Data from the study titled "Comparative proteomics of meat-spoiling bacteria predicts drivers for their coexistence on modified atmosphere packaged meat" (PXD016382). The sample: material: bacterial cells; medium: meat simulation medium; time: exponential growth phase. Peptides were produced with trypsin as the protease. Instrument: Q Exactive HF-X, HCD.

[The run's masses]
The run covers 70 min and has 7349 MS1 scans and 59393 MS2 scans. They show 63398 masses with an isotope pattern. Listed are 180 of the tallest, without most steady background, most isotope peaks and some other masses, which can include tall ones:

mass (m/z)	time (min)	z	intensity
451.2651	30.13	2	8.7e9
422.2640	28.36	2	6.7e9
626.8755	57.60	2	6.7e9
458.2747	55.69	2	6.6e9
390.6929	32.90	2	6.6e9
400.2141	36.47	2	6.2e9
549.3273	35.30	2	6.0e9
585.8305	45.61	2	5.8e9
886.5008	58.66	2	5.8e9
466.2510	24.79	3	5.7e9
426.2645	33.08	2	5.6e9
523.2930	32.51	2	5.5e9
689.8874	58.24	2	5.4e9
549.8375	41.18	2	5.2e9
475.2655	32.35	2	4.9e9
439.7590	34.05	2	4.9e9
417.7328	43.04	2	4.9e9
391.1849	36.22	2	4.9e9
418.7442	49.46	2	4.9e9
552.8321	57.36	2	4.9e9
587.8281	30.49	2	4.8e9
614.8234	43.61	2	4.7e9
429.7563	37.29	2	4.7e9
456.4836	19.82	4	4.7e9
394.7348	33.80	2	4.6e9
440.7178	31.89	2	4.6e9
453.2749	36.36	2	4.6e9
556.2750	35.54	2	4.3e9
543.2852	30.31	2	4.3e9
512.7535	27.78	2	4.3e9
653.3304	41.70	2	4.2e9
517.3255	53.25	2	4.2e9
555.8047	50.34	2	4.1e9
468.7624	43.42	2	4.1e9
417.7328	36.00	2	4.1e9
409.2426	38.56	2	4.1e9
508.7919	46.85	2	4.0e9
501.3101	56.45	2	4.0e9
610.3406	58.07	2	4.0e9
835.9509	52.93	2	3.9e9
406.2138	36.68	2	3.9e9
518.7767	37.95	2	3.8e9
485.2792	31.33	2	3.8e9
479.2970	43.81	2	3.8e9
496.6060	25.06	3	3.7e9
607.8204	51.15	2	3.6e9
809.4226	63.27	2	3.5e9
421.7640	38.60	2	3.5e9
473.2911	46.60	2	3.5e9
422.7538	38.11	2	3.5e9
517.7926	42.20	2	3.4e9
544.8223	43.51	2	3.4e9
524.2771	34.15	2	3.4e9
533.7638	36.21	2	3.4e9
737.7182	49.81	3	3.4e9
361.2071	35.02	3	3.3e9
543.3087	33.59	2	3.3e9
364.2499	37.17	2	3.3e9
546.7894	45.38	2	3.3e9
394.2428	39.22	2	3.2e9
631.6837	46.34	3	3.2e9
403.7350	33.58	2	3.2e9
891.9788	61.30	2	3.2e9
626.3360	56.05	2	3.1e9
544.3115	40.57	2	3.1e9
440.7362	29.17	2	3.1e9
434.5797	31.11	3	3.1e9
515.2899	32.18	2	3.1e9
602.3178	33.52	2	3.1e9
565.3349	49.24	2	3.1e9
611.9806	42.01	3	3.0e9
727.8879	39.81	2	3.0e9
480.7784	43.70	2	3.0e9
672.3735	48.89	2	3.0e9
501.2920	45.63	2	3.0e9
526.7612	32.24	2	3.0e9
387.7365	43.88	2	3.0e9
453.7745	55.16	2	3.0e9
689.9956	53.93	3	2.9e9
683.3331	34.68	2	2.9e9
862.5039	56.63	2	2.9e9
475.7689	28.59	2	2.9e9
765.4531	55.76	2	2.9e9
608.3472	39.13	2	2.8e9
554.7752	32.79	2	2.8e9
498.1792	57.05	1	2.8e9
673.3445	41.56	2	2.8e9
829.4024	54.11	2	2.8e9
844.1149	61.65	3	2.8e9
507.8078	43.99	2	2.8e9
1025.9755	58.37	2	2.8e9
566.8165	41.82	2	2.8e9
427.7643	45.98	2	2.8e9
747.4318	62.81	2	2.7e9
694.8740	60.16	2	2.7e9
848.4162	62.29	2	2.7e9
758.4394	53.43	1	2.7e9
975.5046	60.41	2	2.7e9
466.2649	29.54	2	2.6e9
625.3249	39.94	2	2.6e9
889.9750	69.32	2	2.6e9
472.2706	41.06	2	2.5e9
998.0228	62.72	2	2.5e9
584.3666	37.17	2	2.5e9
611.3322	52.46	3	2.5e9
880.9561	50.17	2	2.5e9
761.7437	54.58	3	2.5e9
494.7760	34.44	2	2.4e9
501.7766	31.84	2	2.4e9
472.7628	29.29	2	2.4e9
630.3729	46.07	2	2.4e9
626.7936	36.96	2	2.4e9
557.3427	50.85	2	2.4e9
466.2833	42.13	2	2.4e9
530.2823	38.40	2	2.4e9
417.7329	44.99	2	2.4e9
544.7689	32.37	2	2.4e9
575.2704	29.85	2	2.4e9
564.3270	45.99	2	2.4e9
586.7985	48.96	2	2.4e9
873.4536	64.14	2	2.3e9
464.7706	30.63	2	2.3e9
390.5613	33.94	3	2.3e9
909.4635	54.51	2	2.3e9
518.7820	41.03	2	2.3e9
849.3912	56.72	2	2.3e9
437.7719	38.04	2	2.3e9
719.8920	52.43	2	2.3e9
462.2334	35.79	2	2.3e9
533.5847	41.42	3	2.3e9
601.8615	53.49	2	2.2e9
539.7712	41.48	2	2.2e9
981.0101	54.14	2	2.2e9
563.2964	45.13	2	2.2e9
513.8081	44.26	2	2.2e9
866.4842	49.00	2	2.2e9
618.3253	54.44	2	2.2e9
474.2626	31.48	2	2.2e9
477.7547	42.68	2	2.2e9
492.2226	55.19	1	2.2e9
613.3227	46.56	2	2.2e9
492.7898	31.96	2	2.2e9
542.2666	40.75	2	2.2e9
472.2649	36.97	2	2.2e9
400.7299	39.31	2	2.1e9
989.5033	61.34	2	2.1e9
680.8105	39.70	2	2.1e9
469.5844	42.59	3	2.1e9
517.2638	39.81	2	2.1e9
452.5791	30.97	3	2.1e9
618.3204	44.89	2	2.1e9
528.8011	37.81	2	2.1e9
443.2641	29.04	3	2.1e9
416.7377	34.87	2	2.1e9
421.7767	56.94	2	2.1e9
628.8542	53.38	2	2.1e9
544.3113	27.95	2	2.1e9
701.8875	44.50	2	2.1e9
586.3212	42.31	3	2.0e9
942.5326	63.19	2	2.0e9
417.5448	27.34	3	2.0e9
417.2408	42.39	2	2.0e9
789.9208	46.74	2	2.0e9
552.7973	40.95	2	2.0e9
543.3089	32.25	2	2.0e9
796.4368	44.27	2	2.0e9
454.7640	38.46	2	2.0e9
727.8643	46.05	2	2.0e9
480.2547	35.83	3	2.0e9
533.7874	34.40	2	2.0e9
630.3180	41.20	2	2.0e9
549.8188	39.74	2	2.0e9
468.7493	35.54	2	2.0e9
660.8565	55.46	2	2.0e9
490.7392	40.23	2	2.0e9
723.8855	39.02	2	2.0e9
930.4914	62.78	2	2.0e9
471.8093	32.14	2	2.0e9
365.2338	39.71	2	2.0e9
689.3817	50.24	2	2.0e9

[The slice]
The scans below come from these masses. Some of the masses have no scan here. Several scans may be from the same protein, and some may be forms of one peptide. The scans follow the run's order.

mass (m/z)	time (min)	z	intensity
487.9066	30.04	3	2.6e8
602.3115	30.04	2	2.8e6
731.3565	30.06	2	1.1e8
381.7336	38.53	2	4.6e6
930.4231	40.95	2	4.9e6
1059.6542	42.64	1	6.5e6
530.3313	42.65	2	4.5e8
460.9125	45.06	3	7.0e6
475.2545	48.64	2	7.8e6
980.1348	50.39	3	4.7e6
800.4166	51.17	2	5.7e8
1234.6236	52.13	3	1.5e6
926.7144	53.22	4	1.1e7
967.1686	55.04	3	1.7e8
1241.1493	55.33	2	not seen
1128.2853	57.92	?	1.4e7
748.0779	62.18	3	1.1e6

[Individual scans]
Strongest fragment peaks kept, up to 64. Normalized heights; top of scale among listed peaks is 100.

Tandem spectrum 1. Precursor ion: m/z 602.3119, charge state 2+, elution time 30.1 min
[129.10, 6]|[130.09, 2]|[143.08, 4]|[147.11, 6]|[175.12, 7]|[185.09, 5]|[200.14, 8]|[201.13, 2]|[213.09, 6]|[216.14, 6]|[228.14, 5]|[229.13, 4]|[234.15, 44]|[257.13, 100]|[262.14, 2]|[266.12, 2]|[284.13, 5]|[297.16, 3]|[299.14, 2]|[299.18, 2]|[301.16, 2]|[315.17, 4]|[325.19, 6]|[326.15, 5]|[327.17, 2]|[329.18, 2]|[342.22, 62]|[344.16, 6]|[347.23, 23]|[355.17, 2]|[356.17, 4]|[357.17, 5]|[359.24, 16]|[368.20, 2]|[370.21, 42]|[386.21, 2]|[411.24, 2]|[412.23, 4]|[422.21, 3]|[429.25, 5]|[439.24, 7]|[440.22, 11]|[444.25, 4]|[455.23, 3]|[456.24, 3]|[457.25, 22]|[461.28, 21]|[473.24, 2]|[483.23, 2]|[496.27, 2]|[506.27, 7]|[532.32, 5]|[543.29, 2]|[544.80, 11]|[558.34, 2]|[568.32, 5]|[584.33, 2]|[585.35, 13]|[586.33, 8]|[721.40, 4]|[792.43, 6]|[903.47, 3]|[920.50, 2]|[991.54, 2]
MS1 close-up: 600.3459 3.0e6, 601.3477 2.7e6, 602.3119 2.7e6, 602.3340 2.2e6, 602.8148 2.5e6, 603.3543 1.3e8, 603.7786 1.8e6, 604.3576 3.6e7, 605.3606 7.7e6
Top hit: DPAQASKPFDK
Certainty: good, 90%
Source protein: 3-oxoacyl-[acyl-carrier-protein] synthase 2 (fabF, A0A9Q3SY25)
Annotated peaks: y1 147.11 | y2 262.14 | y4 506.27 | y6 721.40 | y7 792.43 | y8 920.50 | y9 991.54 | y9++ 496.27 | y10++ 544.80 | b2 213.09 | b3 284.13 | b5 483.23 | y1-H2O 129.10 | y1-NH3 130.09 | y8-NH3 903.47 | b3-H2O 266.12 | a2 185.09 | a5 455.23

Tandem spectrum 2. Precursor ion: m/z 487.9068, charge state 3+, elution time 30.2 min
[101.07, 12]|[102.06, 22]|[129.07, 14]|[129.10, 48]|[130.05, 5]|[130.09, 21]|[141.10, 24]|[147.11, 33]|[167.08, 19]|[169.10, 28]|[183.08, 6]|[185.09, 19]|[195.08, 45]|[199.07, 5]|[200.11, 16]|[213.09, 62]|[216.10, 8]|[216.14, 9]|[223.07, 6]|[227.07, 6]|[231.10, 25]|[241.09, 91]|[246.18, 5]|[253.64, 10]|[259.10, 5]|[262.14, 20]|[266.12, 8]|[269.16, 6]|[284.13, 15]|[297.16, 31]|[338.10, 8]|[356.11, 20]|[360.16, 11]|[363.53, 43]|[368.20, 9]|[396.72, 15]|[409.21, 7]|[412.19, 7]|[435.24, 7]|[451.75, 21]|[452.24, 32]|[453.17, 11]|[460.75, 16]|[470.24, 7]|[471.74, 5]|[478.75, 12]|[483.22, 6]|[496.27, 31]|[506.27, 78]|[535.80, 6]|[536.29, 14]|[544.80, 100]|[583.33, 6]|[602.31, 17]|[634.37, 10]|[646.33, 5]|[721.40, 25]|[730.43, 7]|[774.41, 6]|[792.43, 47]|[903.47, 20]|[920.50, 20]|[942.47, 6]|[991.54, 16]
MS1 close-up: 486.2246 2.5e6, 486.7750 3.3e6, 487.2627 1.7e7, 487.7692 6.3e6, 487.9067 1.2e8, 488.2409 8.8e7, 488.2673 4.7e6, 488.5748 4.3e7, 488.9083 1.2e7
Against scan 1, this peptide measures about 258.09 Da heavier. The two peak together, so the shorter may have broken off the longer in the ion source. Recurring here: that scan's y2, y4, y6, y7, y8, y9, y9++ and y10++.
Top hit: EEDPAQASKPFDK
Certainty: firm, 99%
Source protein: 3-oxoacyl-[acyl-carrier-protein] synthase 2 (fabF, A0A9Q3SY25)
Annotated peaks: y1 147.11 | y2 262.14 | y3 409.21 | y4 506.27 | y4++ 253.64 | y5 634.37 | y6 721.40 | y7 792.43 | y7++ 396.72 | y8 920.50 | y8++ 460.75 | y9 991.54 | y9++ 496.27 | y10++ 544.80 | y10+++ 363.53 | y11++ 602.31 | b2 259.10 | y1-H2O 129.10 | y1-NH3 130.09 | y8-NH3 903.47 | y8-H2O++ 451.75 | y8-NH3++ 452.24 | y10-H2O++ 535.80 | y10-NH3++ 536.29 | b2-H2O 241.09 | b3-H2O 356.11 | b4-H2O 453.17 | a1 102.06 | a2 231.10 | int PA-CO 141.10 | int PA 169.10 | int DP-CO 185.09 | int AQ 200.11 | int DP 213.09 | int SK 216.14 | int DPA 284.13 | int PAQ 297.16 | int PFD 360.16 | int PAQA 368.20 | int DPAQ 412.19 | int PAQASK 583.33 | immonium Q 101.07

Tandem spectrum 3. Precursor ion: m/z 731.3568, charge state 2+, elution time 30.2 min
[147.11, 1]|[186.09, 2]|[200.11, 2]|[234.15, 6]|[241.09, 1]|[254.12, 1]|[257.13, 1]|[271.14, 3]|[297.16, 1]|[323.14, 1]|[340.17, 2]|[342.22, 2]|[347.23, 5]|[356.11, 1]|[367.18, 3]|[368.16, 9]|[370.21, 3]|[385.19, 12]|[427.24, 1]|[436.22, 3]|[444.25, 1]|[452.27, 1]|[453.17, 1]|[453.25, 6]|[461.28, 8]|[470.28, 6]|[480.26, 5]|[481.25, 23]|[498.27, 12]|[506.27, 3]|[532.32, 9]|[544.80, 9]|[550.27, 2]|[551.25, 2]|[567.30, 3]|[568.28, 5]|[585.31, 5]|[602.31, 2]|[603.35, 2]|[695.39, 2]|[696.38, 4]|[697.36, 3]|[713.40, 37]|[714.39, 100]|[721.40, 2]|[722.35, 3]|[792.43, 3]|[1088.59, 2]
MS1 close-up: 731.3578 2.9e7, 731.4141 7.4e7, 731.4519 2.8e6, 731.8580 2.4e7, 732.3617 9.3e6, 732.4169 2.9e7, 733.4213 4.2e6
Same neutral mass as scan 2, in a different charge state and at about the same time. Recurring here: that scan's y1, y4, y6, y7, y10++ and y11++.
Top hit: EEDPAQASKPFDK
Certainty: good, 90%
Source protein: 3-oxoacyl-[acyl-carrier-protein] synthase 2 (fabF, A0A9Q3SY25)
Annotated peaks: y1 147.11 | y4 506.27 | y6 721.40 | y7 792.43 | y10 1088.59 | y10++ 544.80 | y11++ 602.31 | b2-H2O 241.09 | b3-H2O 356.11 | b4-H2O 453.17 | prec-H2O++ 722.35

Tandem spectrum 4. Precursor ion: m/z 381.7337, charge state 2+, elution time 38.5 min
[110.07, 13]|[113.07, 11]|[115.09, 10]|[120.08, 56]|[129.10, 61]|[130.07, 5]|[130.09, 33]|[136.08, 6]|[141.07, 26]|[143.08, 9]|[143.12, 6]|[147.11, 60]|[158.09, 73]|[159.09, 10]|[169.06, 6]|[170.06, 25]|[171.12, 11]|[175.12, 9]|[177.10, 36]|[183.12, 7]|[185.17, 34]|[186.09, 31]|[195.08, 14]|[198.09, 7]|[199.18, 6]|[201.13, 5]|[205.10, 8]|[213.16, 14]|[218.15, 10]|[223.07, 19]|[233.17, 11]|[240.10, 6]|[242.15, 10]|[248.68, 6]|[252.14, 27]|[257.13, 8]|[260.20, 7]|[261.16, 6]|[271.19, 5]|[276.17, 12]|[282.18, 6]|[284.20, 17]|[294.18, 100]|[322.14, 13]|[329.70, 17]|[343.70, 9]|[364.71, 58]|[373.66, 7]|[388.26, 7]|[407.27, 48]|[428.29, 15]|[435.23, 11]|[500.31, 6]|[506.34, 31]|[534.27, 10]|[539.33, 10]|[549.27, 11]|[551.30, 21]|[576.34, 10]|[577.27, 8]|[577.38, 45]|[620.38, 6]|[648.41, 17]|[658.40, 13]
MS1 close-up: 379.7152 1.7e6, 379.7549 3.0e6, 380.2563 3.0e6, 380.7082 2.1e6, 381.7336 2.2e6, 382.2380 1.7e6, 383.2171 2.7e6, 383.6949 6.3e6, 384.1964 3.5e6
Top hit: NAAVIFK
Certainty: firm, 99%
Source protein: 3-oxoacyl-[acyl-carrier-protein] synthase 2 (fabF, A0A9Q3SY25)
Annotated peaks: y1 147.11 | y2 294.18 | y3 407.27 | y4 506.34 | y5 577.38 | y6 648.41 | b2 186.09 | b3 257.13 | y1-H2O 129.10 | y1-NH3 130.09 | y2-H2O 276.17 | b2-NH3 169.06 | b3-NH3 240.10 | a2 158.09 | int AA-CO 115.09 | int AA 143.08 | int AV-CO 143.12 | int AV 171.12 | int VI-CO 185.17 | int VI 213.16 | int IF-CO 233.17 | int AAV 242.15 | int IF 261.16 | int AVI 284.20 | immonium F 120.08

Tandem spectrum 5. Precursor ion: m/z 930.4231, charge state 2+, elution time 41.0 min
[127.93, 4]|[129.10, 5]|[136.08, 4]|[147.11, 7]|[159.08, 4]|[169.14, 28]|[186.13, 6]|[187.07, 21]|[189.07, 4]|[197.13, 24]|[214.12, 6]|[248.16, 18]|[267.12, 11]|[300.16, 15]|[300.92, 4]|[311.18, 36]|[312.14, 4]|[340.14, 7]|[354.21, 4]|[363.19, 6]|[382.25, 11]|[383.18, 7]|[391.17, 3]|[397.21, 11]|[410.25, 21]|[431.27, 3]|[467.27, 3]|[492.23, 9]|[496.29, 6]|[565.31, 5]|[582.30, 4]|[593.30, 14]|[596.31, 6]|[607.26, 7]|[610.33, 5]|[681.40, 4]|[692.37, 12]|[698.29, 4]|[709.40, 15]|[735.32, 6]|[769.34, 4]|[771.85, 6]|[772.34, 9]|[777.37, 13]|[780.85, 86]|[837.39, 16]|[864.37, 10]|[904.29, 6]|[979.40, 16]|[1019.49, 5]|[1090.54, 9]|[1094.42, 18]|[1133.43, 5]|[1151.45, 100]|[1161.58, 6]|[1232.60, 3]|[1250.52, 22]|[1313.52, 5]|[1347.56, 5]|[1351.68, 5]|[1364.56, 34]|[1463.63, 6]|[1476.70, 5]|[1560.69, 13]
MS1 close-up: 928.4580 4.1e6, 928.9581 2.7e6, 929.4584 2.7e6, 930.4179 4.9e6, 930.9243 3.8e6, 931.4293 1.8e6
Top hit: GELPVNVGN(+0.98)DEQDEDTK
Certainty: firm, 99%
Source protein: 3-oxoacyl-[acyl-carrier-protein] synthase 2 (fabF, A0A9Q3SY25)
Annotated peaks: y1 147.11 | y2 248.16 | y3 363.19 | y4 492.23 | y5 607.26 | y6 735.32 | y7 864.37 | y8 979.40 | y9 1094.42 | y10 1151.45 | y11 1250.52 | y12 1364.56 | y13 1463.63 | y14 1560.69 | y14++ 780.85 | y15++ 837.39 | b2 187.07 | b3 300.16 | b4 397.21 | b6 610.33 | b7 709.40 | y1-H2O 129.10 | y10-H2O 1133.43 | y14-H2O++ 771.85 | y14-NH3++ 772.34 | b6-NH3 593.30 | b7-NH3 692.37 | a2 159.08 | a7 681.40 | int PV-CO 169.14 | int VN-CO 186.13 | int PV 197.13 | int VN 214.12 | int PVN 311.18 | int PVNV 410.25 | int PVNVG 467.27 | int PVNVGN(+0.98) 582.30

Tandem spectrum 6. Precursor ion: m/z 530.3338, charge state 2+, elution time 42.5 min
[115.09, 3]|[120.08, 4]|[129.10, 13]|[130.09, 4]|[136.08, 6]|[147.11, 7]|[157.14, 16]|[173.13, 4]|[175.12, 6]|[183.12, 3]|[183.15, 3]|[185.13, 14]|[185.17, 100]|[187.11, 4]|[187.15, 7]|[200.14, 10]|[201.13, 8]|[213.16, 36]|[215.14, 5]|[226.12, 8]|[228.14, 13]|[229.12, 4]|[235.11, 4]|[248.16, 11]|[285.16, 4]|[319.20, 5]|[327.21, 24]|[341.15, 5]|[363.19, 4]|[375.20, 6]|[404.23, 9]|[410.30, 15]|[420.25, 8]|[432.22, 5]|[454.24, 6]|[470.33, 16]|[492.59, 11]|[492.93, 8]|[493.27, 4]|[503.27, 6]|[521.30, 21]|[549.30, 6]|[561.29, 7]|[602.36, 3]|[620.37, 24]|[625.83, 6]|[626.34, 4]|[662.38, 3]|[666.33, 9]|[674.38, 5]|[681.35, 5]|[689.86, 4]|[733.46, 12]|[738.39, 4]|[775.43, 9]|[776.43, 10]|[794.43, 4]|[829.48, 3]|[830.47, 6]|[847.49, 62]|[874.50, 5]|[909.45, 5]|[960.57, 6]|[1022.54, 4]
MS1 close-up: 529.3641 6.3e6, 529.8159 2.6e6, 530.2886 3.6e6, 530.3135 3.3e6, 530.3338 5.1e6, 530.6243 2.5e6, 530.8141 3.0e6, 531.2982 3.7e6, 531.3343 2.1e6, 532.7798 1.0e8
Top hit: VINLVTTATK
Certainty: firm, 99%
Source protein: 3-oxoacyl-[acyl-carrier-protein] synthase 2 (fabF, A0A9Q3SY25)
Annotated peaks: y1 147.11 | y2 248.16 | y3 319.20 | y4 420.25 | y5 521.30 | y6 620.37 | y7 733.46 | y8 847.49 | b2 213.16 | b3 327.21 | y1-H2O 129.10 | y1-NH3 130.09 | y6-H2O 602.36 | y8-H2O 829.48 | y8-NH3 830.47 | a2 185.17 | int VT-CO 173.13 | int VT-H2O 183.12 | int IN-CO 200.14 | int VT 201.13 | int IN 228.14
Probable co-eluting peptide: LPQDIIDKYQAER, 3+, precursor 530.29. Ions: y1 175.12 | y3 375.20 | b4 454.24 | y5 666.33 | y6 794.43 | y7 909.45 | y8 1022.54

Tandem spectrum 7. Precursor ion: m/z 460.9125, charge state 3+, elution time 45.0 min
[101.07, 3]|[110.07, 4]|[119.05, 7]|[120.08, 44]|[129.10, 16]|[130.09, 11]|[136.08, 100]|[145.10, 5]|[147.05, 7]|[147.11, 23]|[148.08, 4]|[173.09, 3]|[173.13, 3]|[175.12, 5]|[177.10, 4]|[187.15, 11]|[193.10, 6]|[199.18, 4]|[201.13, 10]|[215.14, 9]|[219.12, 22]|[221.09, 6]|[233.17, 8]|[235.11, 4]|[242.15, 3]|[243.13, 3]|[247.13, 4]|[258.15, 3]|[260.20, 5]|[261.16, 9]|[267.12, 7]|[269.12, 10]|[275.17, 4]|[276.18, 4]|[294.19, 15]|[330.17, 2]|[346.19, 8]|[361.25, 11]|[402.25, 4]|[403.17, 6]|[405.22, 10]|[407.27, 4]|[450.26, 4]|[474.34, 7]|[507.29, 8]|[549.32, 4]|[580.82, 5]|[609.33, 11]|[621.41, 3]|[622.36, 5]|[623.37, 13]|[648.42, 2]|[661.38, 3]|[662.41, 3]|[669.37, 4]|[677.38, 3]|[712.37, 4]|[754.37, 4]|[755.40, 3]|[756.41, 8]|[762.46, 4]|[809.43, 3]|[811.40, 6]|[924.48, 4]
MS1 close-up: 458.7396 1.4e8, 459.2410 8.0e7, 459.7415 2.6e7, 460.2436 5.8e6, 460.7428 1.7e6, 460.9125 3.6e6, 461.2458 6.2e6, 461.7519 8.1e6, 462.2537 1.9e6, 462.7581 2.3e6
Compared with scan 4, this peptide measures about 618.26 Da heavier. Shared peaks include scan 4's y1, y2, y3 and y6.
Top hit: YGFGGHNAAVIFK
Certainty: firm, 99%
Source protein: 3-oxoacyl-[acyl-carrier-protein] synthase 2 (fabF, A0A9Q3SY25)
Annotated peaks: y1 147.11 | y2 294.19 | y3 407.27 | y6 648.42 | y7 762.46 | y8++ 450.26 | y10++ 507.29 | y11++ 580.82 | y12++ 609.33 | b2 221.09 | y1-H2O 129.10 | y1-NH3 130.09 | y2-H2O 276.18 | a2 193.10 | int IF-CO 233.17 | int AAV 242.15 | int IF 261.16 | immonium H 110.07 | immonium F 120.08 | immonium Y 136.08

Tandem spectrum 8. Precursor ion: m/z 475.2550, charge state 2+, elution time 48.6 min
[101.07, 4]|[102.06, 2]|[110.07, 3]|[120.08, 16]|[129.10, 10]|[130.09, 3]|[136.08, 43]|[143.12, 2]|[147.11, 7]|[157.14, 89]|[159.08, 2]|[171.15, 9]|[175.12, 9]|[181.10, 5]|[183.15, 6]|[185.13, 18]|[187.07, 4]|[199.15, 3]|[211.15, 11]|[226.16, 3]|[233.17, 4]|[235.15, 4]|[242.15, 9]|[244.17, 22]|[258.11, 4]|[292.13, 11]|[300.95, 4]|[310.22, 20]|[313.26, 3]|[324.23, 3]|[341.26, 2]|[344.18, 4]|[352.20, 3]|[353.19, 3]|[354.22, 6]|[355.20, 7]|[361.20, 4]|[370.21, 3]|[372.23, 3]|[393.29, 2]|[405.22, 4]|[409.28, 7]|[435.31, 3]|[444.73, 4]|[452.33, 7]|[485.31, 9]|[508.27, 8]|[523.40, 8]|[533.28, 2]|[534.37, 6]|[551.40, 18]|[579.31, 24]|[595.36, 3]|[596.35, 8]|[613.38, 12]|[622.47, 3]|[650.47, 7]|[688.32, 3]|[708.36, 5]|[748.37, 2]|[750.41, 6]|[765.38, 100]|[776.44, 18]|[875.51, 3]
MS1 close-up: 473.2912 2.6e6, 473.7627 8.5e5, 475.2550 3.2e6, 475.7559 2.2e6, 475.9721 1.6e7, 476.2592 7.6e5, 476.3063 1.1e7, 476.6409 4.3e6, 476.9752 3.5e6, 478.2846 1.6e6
Top hit: AIGEAFWR
Certainty: firm, 99%
Source protein: 3-oxoacyl-[acyl-carrier-protein] synthase 2 (fabF, A0A9Q3SY25)
Annotated peaks: y1 175.12 | y2 361.20 | y3 508.27 | y4 579.31 | y5 708.36 | y6 765.38 | b2 185.13 | b3 242.15 | y2-NH3 344.18 | b4-H2O 353.19 | a2 157.14 | int GE-CO 159.08 | int GE 187.07 | int GEA 258.11 | immonium E 102.06 | immonium F 120.08

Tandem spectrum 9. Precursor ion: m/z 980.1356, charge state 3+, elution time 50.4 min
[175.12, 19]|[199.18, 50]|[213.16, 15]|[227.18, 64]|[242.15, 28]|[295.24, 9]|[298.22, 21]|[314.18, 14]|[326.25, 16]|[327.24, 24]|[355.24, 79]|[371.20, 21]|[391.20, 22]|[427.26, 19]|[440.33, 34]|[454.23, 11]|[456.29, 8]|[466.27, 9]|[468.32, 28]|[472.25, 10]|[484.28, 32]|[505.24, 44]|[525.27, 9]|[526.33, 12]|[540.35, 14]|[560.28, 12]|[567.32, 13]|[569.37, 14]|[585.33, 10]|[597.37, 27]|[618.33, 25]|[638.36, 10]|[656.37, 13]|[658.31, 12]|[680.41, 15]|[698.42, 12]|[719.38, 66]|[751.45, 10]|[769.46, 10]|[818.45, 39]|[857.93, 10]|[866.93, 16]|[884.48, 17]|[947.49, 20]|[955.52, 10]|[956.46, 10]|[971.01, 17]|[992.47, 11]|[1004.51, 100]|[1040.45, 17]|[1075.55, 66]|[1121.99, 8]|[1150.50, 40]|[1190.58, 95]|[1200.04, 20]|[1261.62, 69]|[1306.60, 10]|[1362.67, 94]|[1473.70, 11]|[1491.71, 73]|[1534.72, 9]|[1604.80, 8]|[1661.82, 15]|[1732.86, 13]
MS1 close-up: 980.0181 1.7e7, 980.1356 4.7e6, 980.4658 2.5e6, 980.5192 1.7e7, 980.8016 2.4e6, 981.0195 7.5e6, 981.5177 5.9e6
Top hit: ILAELVGYGSSSDAYHMTSPSPDGEGAAR
Certainty: good, 90%
Source protein: 3-oxoacyl-[acyl-carrier-protein] synthase 2 (fabF, A0A9Q3SY25)
Annotated peaks: y1 175.12 | y6 560.28 | y10 956.46 | y21++ 1040.45 | y22++ 1121.99 | y23++ 1150.50 | y24++ 1200.04 | b2 227.18 | b3 298.22 | b4 427.26 | b5 540.35 | a2 199.18

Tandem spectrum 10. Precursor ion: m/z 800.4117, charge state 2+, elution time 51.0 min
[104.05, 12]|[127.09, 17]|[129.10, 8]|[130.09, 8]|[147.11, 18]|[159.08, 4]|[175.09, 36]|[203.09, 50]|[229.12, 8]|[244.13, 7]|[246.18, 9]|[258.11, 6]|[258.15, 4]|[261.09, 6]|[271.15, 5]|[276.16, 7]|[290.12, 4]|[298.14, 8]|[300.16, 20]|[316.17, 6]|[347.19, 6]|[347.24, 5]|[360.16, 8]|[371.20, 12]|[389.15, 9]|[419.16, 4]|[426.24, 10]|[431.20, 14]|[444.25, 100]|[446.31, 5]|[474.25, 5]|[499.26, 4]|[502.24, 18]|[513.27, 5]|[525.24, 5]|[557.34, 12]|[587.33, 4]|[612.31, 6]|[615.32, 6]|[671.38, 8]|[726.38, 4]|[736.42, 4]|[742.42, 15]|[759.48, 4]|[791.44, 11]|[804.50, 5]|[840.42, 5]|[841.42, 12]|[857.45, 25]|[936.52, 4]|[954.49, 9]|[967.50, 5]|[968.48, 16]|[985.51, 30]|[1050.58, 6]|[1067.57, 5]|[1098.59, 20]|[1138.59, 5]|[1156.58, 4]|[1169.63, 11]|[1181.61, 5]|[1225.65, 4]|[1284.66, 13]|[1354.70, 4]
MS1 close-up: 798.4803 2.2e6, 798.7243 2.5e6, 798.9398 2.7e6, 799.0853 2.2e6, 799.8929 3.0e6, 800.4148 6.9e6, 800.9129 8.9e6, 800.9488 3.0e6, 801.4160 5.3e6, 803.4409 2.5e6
Top hit: AMLDALQDANLPAEK
Certainty: good, 90%
Source protein: 3-oxoacyl-[acyl-carrier-protein] synthase 2 (fabF, A0A9Q3SY25)
Annotated peaks: y1 147.11 | y2 276.16 | y4 444.25 | y5 557.34 | y6 671.38 | y7 742.42 | y8 857.45 | y9 985.51 | y10 1098.59 | y11 1169.63 | y12 1284.66 | b2 203.09 | b3 316.17 | b4 431.20 | b5 502.24 | b6 615.32 | b11 1156.58 | y1-H2O 129.10 | y1-NH3 130.09 | y2-H2O 258.15 | y4-H2O 426.24 | y8-NH3 840.42 | y9-H2O 967.50 | y9-NH3 968.48 | a2 175.09 | a6 587.33 | int LD 229.12 | int PAE 298.14 | int LDA 300.16 | int MLD 360.16 | immonium M 104.05

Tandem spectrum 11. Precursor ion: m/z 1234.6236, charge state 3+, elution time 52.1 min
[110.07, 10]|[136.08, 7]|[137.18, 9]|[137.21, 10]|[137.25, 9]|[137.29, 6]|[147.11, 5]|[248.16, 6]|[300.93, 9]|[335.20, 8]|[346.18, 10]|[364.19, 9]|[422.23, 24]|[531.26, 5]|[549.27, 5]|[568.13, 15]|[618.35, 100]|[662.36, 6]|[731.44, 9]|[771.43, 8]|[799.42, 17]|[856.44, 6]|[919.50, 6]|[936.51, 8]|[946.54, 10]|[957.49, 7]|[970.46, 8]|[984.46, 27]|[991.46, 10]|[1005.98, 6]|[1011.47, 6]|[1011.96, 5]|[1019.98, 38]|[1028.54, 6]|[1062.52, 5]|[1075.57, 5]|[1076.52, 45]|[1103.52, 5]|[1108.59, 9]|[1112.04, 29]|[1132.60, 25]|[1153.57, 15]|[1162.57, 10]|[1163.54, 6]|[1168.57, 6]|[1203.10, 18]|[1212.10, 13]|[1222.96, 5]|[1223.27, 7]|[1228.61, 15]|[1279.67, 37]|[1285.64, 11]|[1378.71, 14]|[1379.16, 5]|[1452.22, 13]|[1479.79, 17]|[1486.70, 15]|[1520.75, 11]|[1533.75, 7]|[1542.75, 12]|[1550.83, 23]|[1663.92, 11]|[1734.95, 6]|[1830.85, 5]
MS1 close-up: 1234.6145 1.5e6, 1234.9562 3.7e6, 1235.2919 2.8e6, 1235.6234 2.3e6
Top hit: ISYINAHGTATGANDSGEAHAIATVFGENTLPVSSTK
Certainty: firm, 99%
Source protein: 3-oxoacyl-[acyl-carrier-protein] synthase 2 (fabF, A0A9Q3SY25)
Annotated peaks: y1 147.11 | y2 248.16 | y3 335.20 | y4 422.23 | y6 618.35 | y7 731.44 | y9 946.54 | y10 1075.57 | y11 1132.60 | y12 1279.67 | y14 1479.79 | y15 1550.83 | y16 1663.92 | y17 1734.95 | y18++ 936.51 | y22++ 1108.59 | y30++ 1452.22 | y31++ 1520.75 | b3 364.19 | b6 662.36 | b7 799.42 | b8 856.44 | b9 957.49 | b10 1028.54 | b15 1486.70 | b19 1830.85 | b20++ 984.46 | b21++ 1019.98 | b22++ 1076.52 | b23++ 1112.04 | b24++ 1162.57 | b25++ 1212.10 | b26++ 1285.64 | b31++ 1542.75 | b3-H2O 346.18 | b21-NH3++ 1011.47 | b23-NH3++ 1103.52 | b24-H2O++ 1153.57 | b25-H2O++ 1203.10 | b31-H2O++ 1533.75 | a7 771.43 | prec-H2O+++ 1228.61 | immonium H 110.07 | immonium Y 136.08

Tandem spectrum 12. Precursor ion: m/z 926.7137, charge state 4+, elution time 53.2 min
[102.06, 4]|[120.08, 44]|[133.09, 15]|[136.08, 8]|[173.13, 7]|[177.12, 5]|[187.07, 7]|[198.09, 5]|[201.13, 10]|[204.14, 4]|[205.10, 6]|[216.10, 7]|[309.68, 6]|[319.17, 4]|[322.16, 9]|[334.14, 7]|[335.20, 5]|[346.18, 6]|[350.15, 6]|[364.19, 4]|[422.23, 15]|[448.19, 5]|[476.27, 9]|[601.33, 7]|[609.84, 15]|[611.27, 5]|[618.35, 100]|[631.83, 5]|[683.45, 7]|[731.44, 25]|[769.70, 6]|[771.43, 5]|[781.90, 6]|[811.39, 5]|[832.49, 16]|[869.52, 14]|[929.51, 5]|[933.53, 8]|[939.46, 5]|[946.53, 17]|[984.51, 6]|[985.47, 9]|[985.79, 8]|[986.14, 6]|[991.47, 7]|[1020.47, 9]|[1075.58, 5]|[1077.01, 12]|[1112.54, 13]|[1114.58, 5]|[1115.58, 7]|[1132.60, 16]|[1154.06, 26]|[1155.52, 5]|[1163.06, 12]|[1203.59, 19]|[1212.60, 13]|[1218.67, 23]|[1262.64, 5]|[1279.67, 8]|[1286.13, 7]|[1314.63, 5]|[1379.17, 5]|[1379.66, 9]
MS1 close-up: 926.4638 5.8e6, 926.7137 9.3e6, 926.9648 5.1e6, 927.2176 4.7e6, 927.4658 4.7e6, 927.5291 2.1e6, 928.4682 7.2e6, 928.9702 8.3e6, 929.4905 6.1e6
Top hit: ISYINAHGTATGAN(+0.98)DSGEAHAIATVFGENTLPVSSTK picked at isotope +1
Certainty: tentative, 45%
Runners-up: ISYIN(+0.98)AHGTATGANDSGEAHAIATVFGENTLPVSSTK picked at isotope +1 (tentative, 45%)
Source protein: 3-oxoacyl-[acyl-carrier-protein] synthase 2 (fabF, A0A9Q3SY25)
Annotated peaks for the leading candidate: y3 335.20 | y4 422.23 | y6 618.35 | y6++ 309.68 | y7 731.44 | y8 832.49 | y9 946.53 | y10 1075.58 | y11 1132.60 | y12 1279.67 | b2 201.13 | b3 364.19 | b21++ 1020.47 | b22++ 1077.01 | b23++ 1112.54 | b24++ 1163.06 | b25++ 1212.60 | b26++ 1286.13 | b27++ 1314.63 | b30+++ 991.47 | y6-NH3 601.33 | y9-NH3 929.51 | y11-NH3 1115.58 | y12-NH3 1262.64 | y12-NH3++ 631.83 | b3-H2O 346.18 | b24-H2O++ 1154.06 | b25-H2O++ 1203.59 | a2 173.13 | int AN(+0.98) 187.07 | int NT-H2O 198.09 | int FG 205.10 | int NT 216.10 | int FGE 334.14 | int FGEN 448.19 | immonium E 102.06 | immonium F 120.08 | immonium Y 136.08

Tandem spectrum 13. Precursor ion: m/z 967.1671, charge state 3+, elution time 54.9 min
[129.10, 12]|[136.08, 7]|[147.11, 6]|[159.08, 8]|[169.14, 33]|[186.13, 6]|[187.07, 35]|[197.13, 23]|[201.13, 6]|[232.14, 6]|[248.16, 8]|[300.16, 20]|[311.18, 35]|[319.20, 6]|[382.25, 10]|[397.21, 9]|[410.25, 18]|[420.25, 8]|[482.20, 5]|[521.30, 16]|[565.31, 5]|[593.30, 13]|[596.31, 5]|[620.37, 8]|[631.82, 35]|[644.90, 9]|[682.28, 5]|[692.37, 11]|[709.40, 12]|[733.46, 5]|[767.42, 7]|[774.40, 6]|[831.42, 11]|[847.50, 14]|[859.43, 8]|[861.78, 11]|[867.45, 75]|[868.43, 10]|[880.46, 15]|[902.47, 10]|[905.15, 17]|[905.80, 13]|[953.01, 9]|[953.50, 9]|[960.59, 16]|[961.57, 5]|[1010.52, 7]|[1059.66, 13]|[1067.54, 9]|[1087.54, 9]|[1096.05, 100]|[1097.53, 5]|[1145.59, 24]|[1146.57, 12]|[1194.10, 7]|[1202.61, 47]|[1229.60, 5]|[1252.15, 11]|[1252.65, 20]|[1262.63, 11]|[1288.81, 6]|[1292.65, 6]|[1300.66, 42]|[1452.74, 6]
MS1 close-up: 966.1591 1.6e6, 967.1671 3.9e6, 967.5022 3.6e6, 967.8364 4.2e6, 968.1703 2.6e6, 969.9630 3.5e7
Relative to scan 6, the neutral mass is about 1839.83 Da heavier. Shared peaks include scan 6's y1, y2, y3, y4, y5, y6, y7 and y8.
Top hit: GELPVNVGNDEQDEDTKVINLVTTATK
Certainty: firm, 99%
Source protein: 3-oxoacyl-[acyl-carrier-protein] synthase 2 (fabF, A0A9Q3SY25)
Annotated peaks: y1 147.11 | y2 248.16 | y3 319.20 | y4 420.25 | y5 521.30 | y6 620.37 | y7 733.46 | y8 847.50 | y9 960.59 | y10 1059.66 | y12 1288.81 | y12++ 644.90 | y17++ 953.01 | y18++ 1010.52 | y19++ 1067.54 | y20++ 1096.05 | y21++ 1145.59 | y22++ 1202.61 | y23++ 1252.15 | y24++ 1300.66 | y24+++ 867.45 | y25+++ 905.15 | b2 187.07 | b3 300.16 | b4 397.21 | b7 709.40 | b9 880.46 | y1-H2O 129.10 | y20-NH3++ 1087.54 | y22-NH3++ 1194.10 | b6-NH3 593.30 | b7-NH3 692.37 | a2 159.08 | int PV-CO 169.14 | int PV 197.13 | int VT 201.13 | int PVN 311.18 | int PVNV 410.25 | y23++ iso1 1252.65

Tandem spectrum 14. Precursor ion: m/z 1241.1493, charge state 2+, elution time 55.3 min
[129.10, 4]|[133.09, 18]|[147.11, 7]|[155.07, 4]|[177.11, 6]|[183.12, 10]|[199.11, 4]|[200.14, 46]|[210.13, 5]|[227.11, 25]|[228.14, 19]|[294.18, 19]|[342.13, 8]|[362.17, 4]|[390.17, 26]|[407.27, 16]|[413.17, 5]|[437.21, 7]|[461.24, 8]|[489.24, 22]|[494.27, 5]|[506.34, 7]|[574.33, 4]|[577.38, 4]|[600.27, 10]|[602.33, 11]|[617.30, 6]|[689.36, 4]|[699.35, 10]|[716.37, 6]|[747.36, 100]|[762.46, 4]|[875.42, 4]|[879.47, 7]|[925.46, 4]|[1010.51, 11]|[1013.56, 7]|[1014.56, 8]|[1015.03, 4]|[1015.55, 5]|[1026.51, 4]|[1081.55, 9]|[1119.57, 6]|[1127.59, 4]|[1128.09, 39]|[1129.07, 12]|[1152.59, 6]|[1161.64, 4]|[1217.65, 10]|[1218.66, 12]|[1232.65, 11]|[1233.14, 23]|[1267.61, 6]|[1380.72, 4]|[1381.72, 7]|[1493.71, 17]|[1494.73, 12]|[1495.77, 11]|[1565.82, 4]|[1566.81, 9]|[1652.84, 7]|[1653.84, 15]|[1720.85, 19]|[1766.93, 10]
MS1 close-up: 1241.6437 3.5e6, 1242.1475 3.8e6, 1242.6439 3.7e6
Relative to scan 7, the neutral mass is about 1100.57 Da heavier. Recurring here: scan 7's y1, y2, y3 and y7.
Top hit: QVPEYVLSANYGFGGHNAAVIFK
Certainty: firm, 99%
Source protein: 3-oxoacyl-[acyl-carrier-protein] synthase 2 (fabF, A0A9Q3SY25)
Annotated peaks: y1 147.11 | y2 294.18 | y3 407.27 | y4 506.34 | y5 577.38 | y7 762.46 | y10 1013.56 | y12 1217.65 | y13 1380.72 | y15 1565.82 | y16 1652.84 | y21++ 1127.59 | b2 228.14 | b5 617.30 | b6 716.37 | y1-H2O 129.10 | b2-H2O 210.13 | b4-NH3 437.21 | b5-NH3 600.27 | b6-NH3 699.35 | a2 200.14 | int PEY 390.17 | int VPEY 489.24 | int PEYVL 602.33 | int PEYVLS 689.36 | y10 iso1 1014.56 | y12 iso1 1218.66

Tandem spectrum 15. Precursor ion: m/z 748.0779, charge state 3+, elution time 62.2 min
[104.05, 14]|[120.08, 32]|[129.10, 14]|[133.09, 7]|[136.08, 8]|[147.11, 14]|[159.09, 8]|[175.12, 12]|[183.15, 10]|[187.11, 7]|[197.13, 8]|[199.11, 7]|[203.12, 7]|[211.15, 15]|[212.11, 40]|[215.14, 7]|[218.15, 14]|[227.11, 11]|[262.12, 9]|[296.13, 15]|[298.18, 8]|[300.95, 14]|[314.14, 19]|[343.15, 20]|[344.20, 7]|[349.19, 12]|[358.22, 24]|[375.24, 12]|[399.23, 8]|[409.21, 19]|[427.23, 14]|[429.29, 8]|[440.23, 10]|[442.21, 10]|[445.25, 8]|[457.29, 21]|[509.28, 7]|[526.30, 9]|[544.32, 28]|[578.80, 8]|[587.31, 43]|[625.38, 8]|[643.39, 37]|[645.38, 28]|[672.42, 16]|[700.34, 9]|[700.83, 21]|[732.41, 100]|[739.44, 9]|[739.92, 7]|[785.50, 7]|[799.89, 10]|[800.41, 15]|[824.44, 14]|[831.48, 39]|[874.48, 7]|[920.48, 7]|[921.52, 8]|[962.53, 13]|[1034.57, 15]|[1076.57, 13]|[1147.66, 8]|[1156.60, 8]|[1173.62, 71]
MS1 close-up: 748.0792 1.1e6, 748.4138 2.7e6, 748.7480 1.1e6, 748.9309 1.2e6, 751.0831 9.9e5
Top hit: VSPLFVPESIPNMVSGNVSLR
Certainty: firm, 99%
Source protein: 3-oxoacyl-[acyl-carrier-protein] synthase 2 (fabF, A0A9Q3SY25)
Annotated peaks: y1 175.12 | y3 375.24 | y6 645.38 | y7 732.41 | y8 831.48 | y9 962.53 | y10 1076.57 | y11 1173.62 | y11++ 587.31 | y15++ 800.41 | b2 187.11 | b5 544.32 | b6 643.39 | y3-NH3 358.22 | y4-NH3 457.29 | y11-NH3 1156.60 | y11-NH3++ 578.80 | b6-H2O 625.38 | int PL-CO 183.15 | int VP 197.13 | int PE-CO 199.11 | int PL 211.15 | int PN 212.11 | int PE 227.11 | int PES-H2O 296.13 | int SPL 298.18 | int PES 314.14 | int PNM 343.15 | int FVP 344.20 | int PESI 427.23 | int PNMV 442.21 | int SPLF 445.25 | immonium M 104.05 | immonium F 120.08

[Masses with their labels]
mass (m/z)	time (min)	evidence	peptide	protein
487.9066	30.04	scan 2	EEDPAQASKPFDK	fabF
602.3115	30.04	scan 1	DPAQASKPFDK	fabF
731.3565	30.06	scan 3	EEDPAQASKPFDK	fabF
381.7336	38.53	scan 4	NAAVIFK	fabF
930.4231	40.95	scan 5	GELPVNVGN(+0.98)DEQDEDTK	fabF
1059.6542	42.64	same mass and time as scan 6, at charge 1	VINLVTTATK	fabF
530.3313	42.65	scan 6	VINLVTTATK	fabF
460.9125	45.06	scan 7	YGFGGHNAAVIFK	fabF
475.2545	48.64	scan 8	AIGEAFWR	fabF
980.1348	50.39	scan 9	ILAELVGYGSSSDAYHMTSPSPDGEGAAR	fabF
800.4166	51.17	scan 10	AMLDALQDANLPAEK	fabF
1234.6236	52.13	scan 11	ISYINAHGTATGANDSGEAHAIATVFGENTLPVSSTK	fabF
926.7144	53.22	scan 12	ISYINAHGTATGAN(+0.98)DSGEAHAIATVFGENTLPVSSTK picked at isotope +1 (uncertain)	fabF
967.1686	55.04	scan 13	GELPVNVGNDEQDEDTKVINLVTTATK	fabF
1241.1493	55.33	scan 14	QVPEYVLSANYGFGGHNAAVIFK	fabF
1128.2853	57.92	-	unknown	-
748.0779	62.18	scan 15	VSPLFVPESIPNMVSGNVSLR	fabF

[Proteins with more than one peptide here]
- Scans 1, 2, 3, 4, 5, 6, 7, 8, 9, 10, 11, 12, 13, 14 and 15: 13 peptides of 3-oxoacyl-[acyl-carrier-protein] synthase 2 (fabF, A0A9Q3SY25). These scans cover residues 136-156, 176-183, 218-230, 259-339, 364-390 and 392-414 of its 420 residues.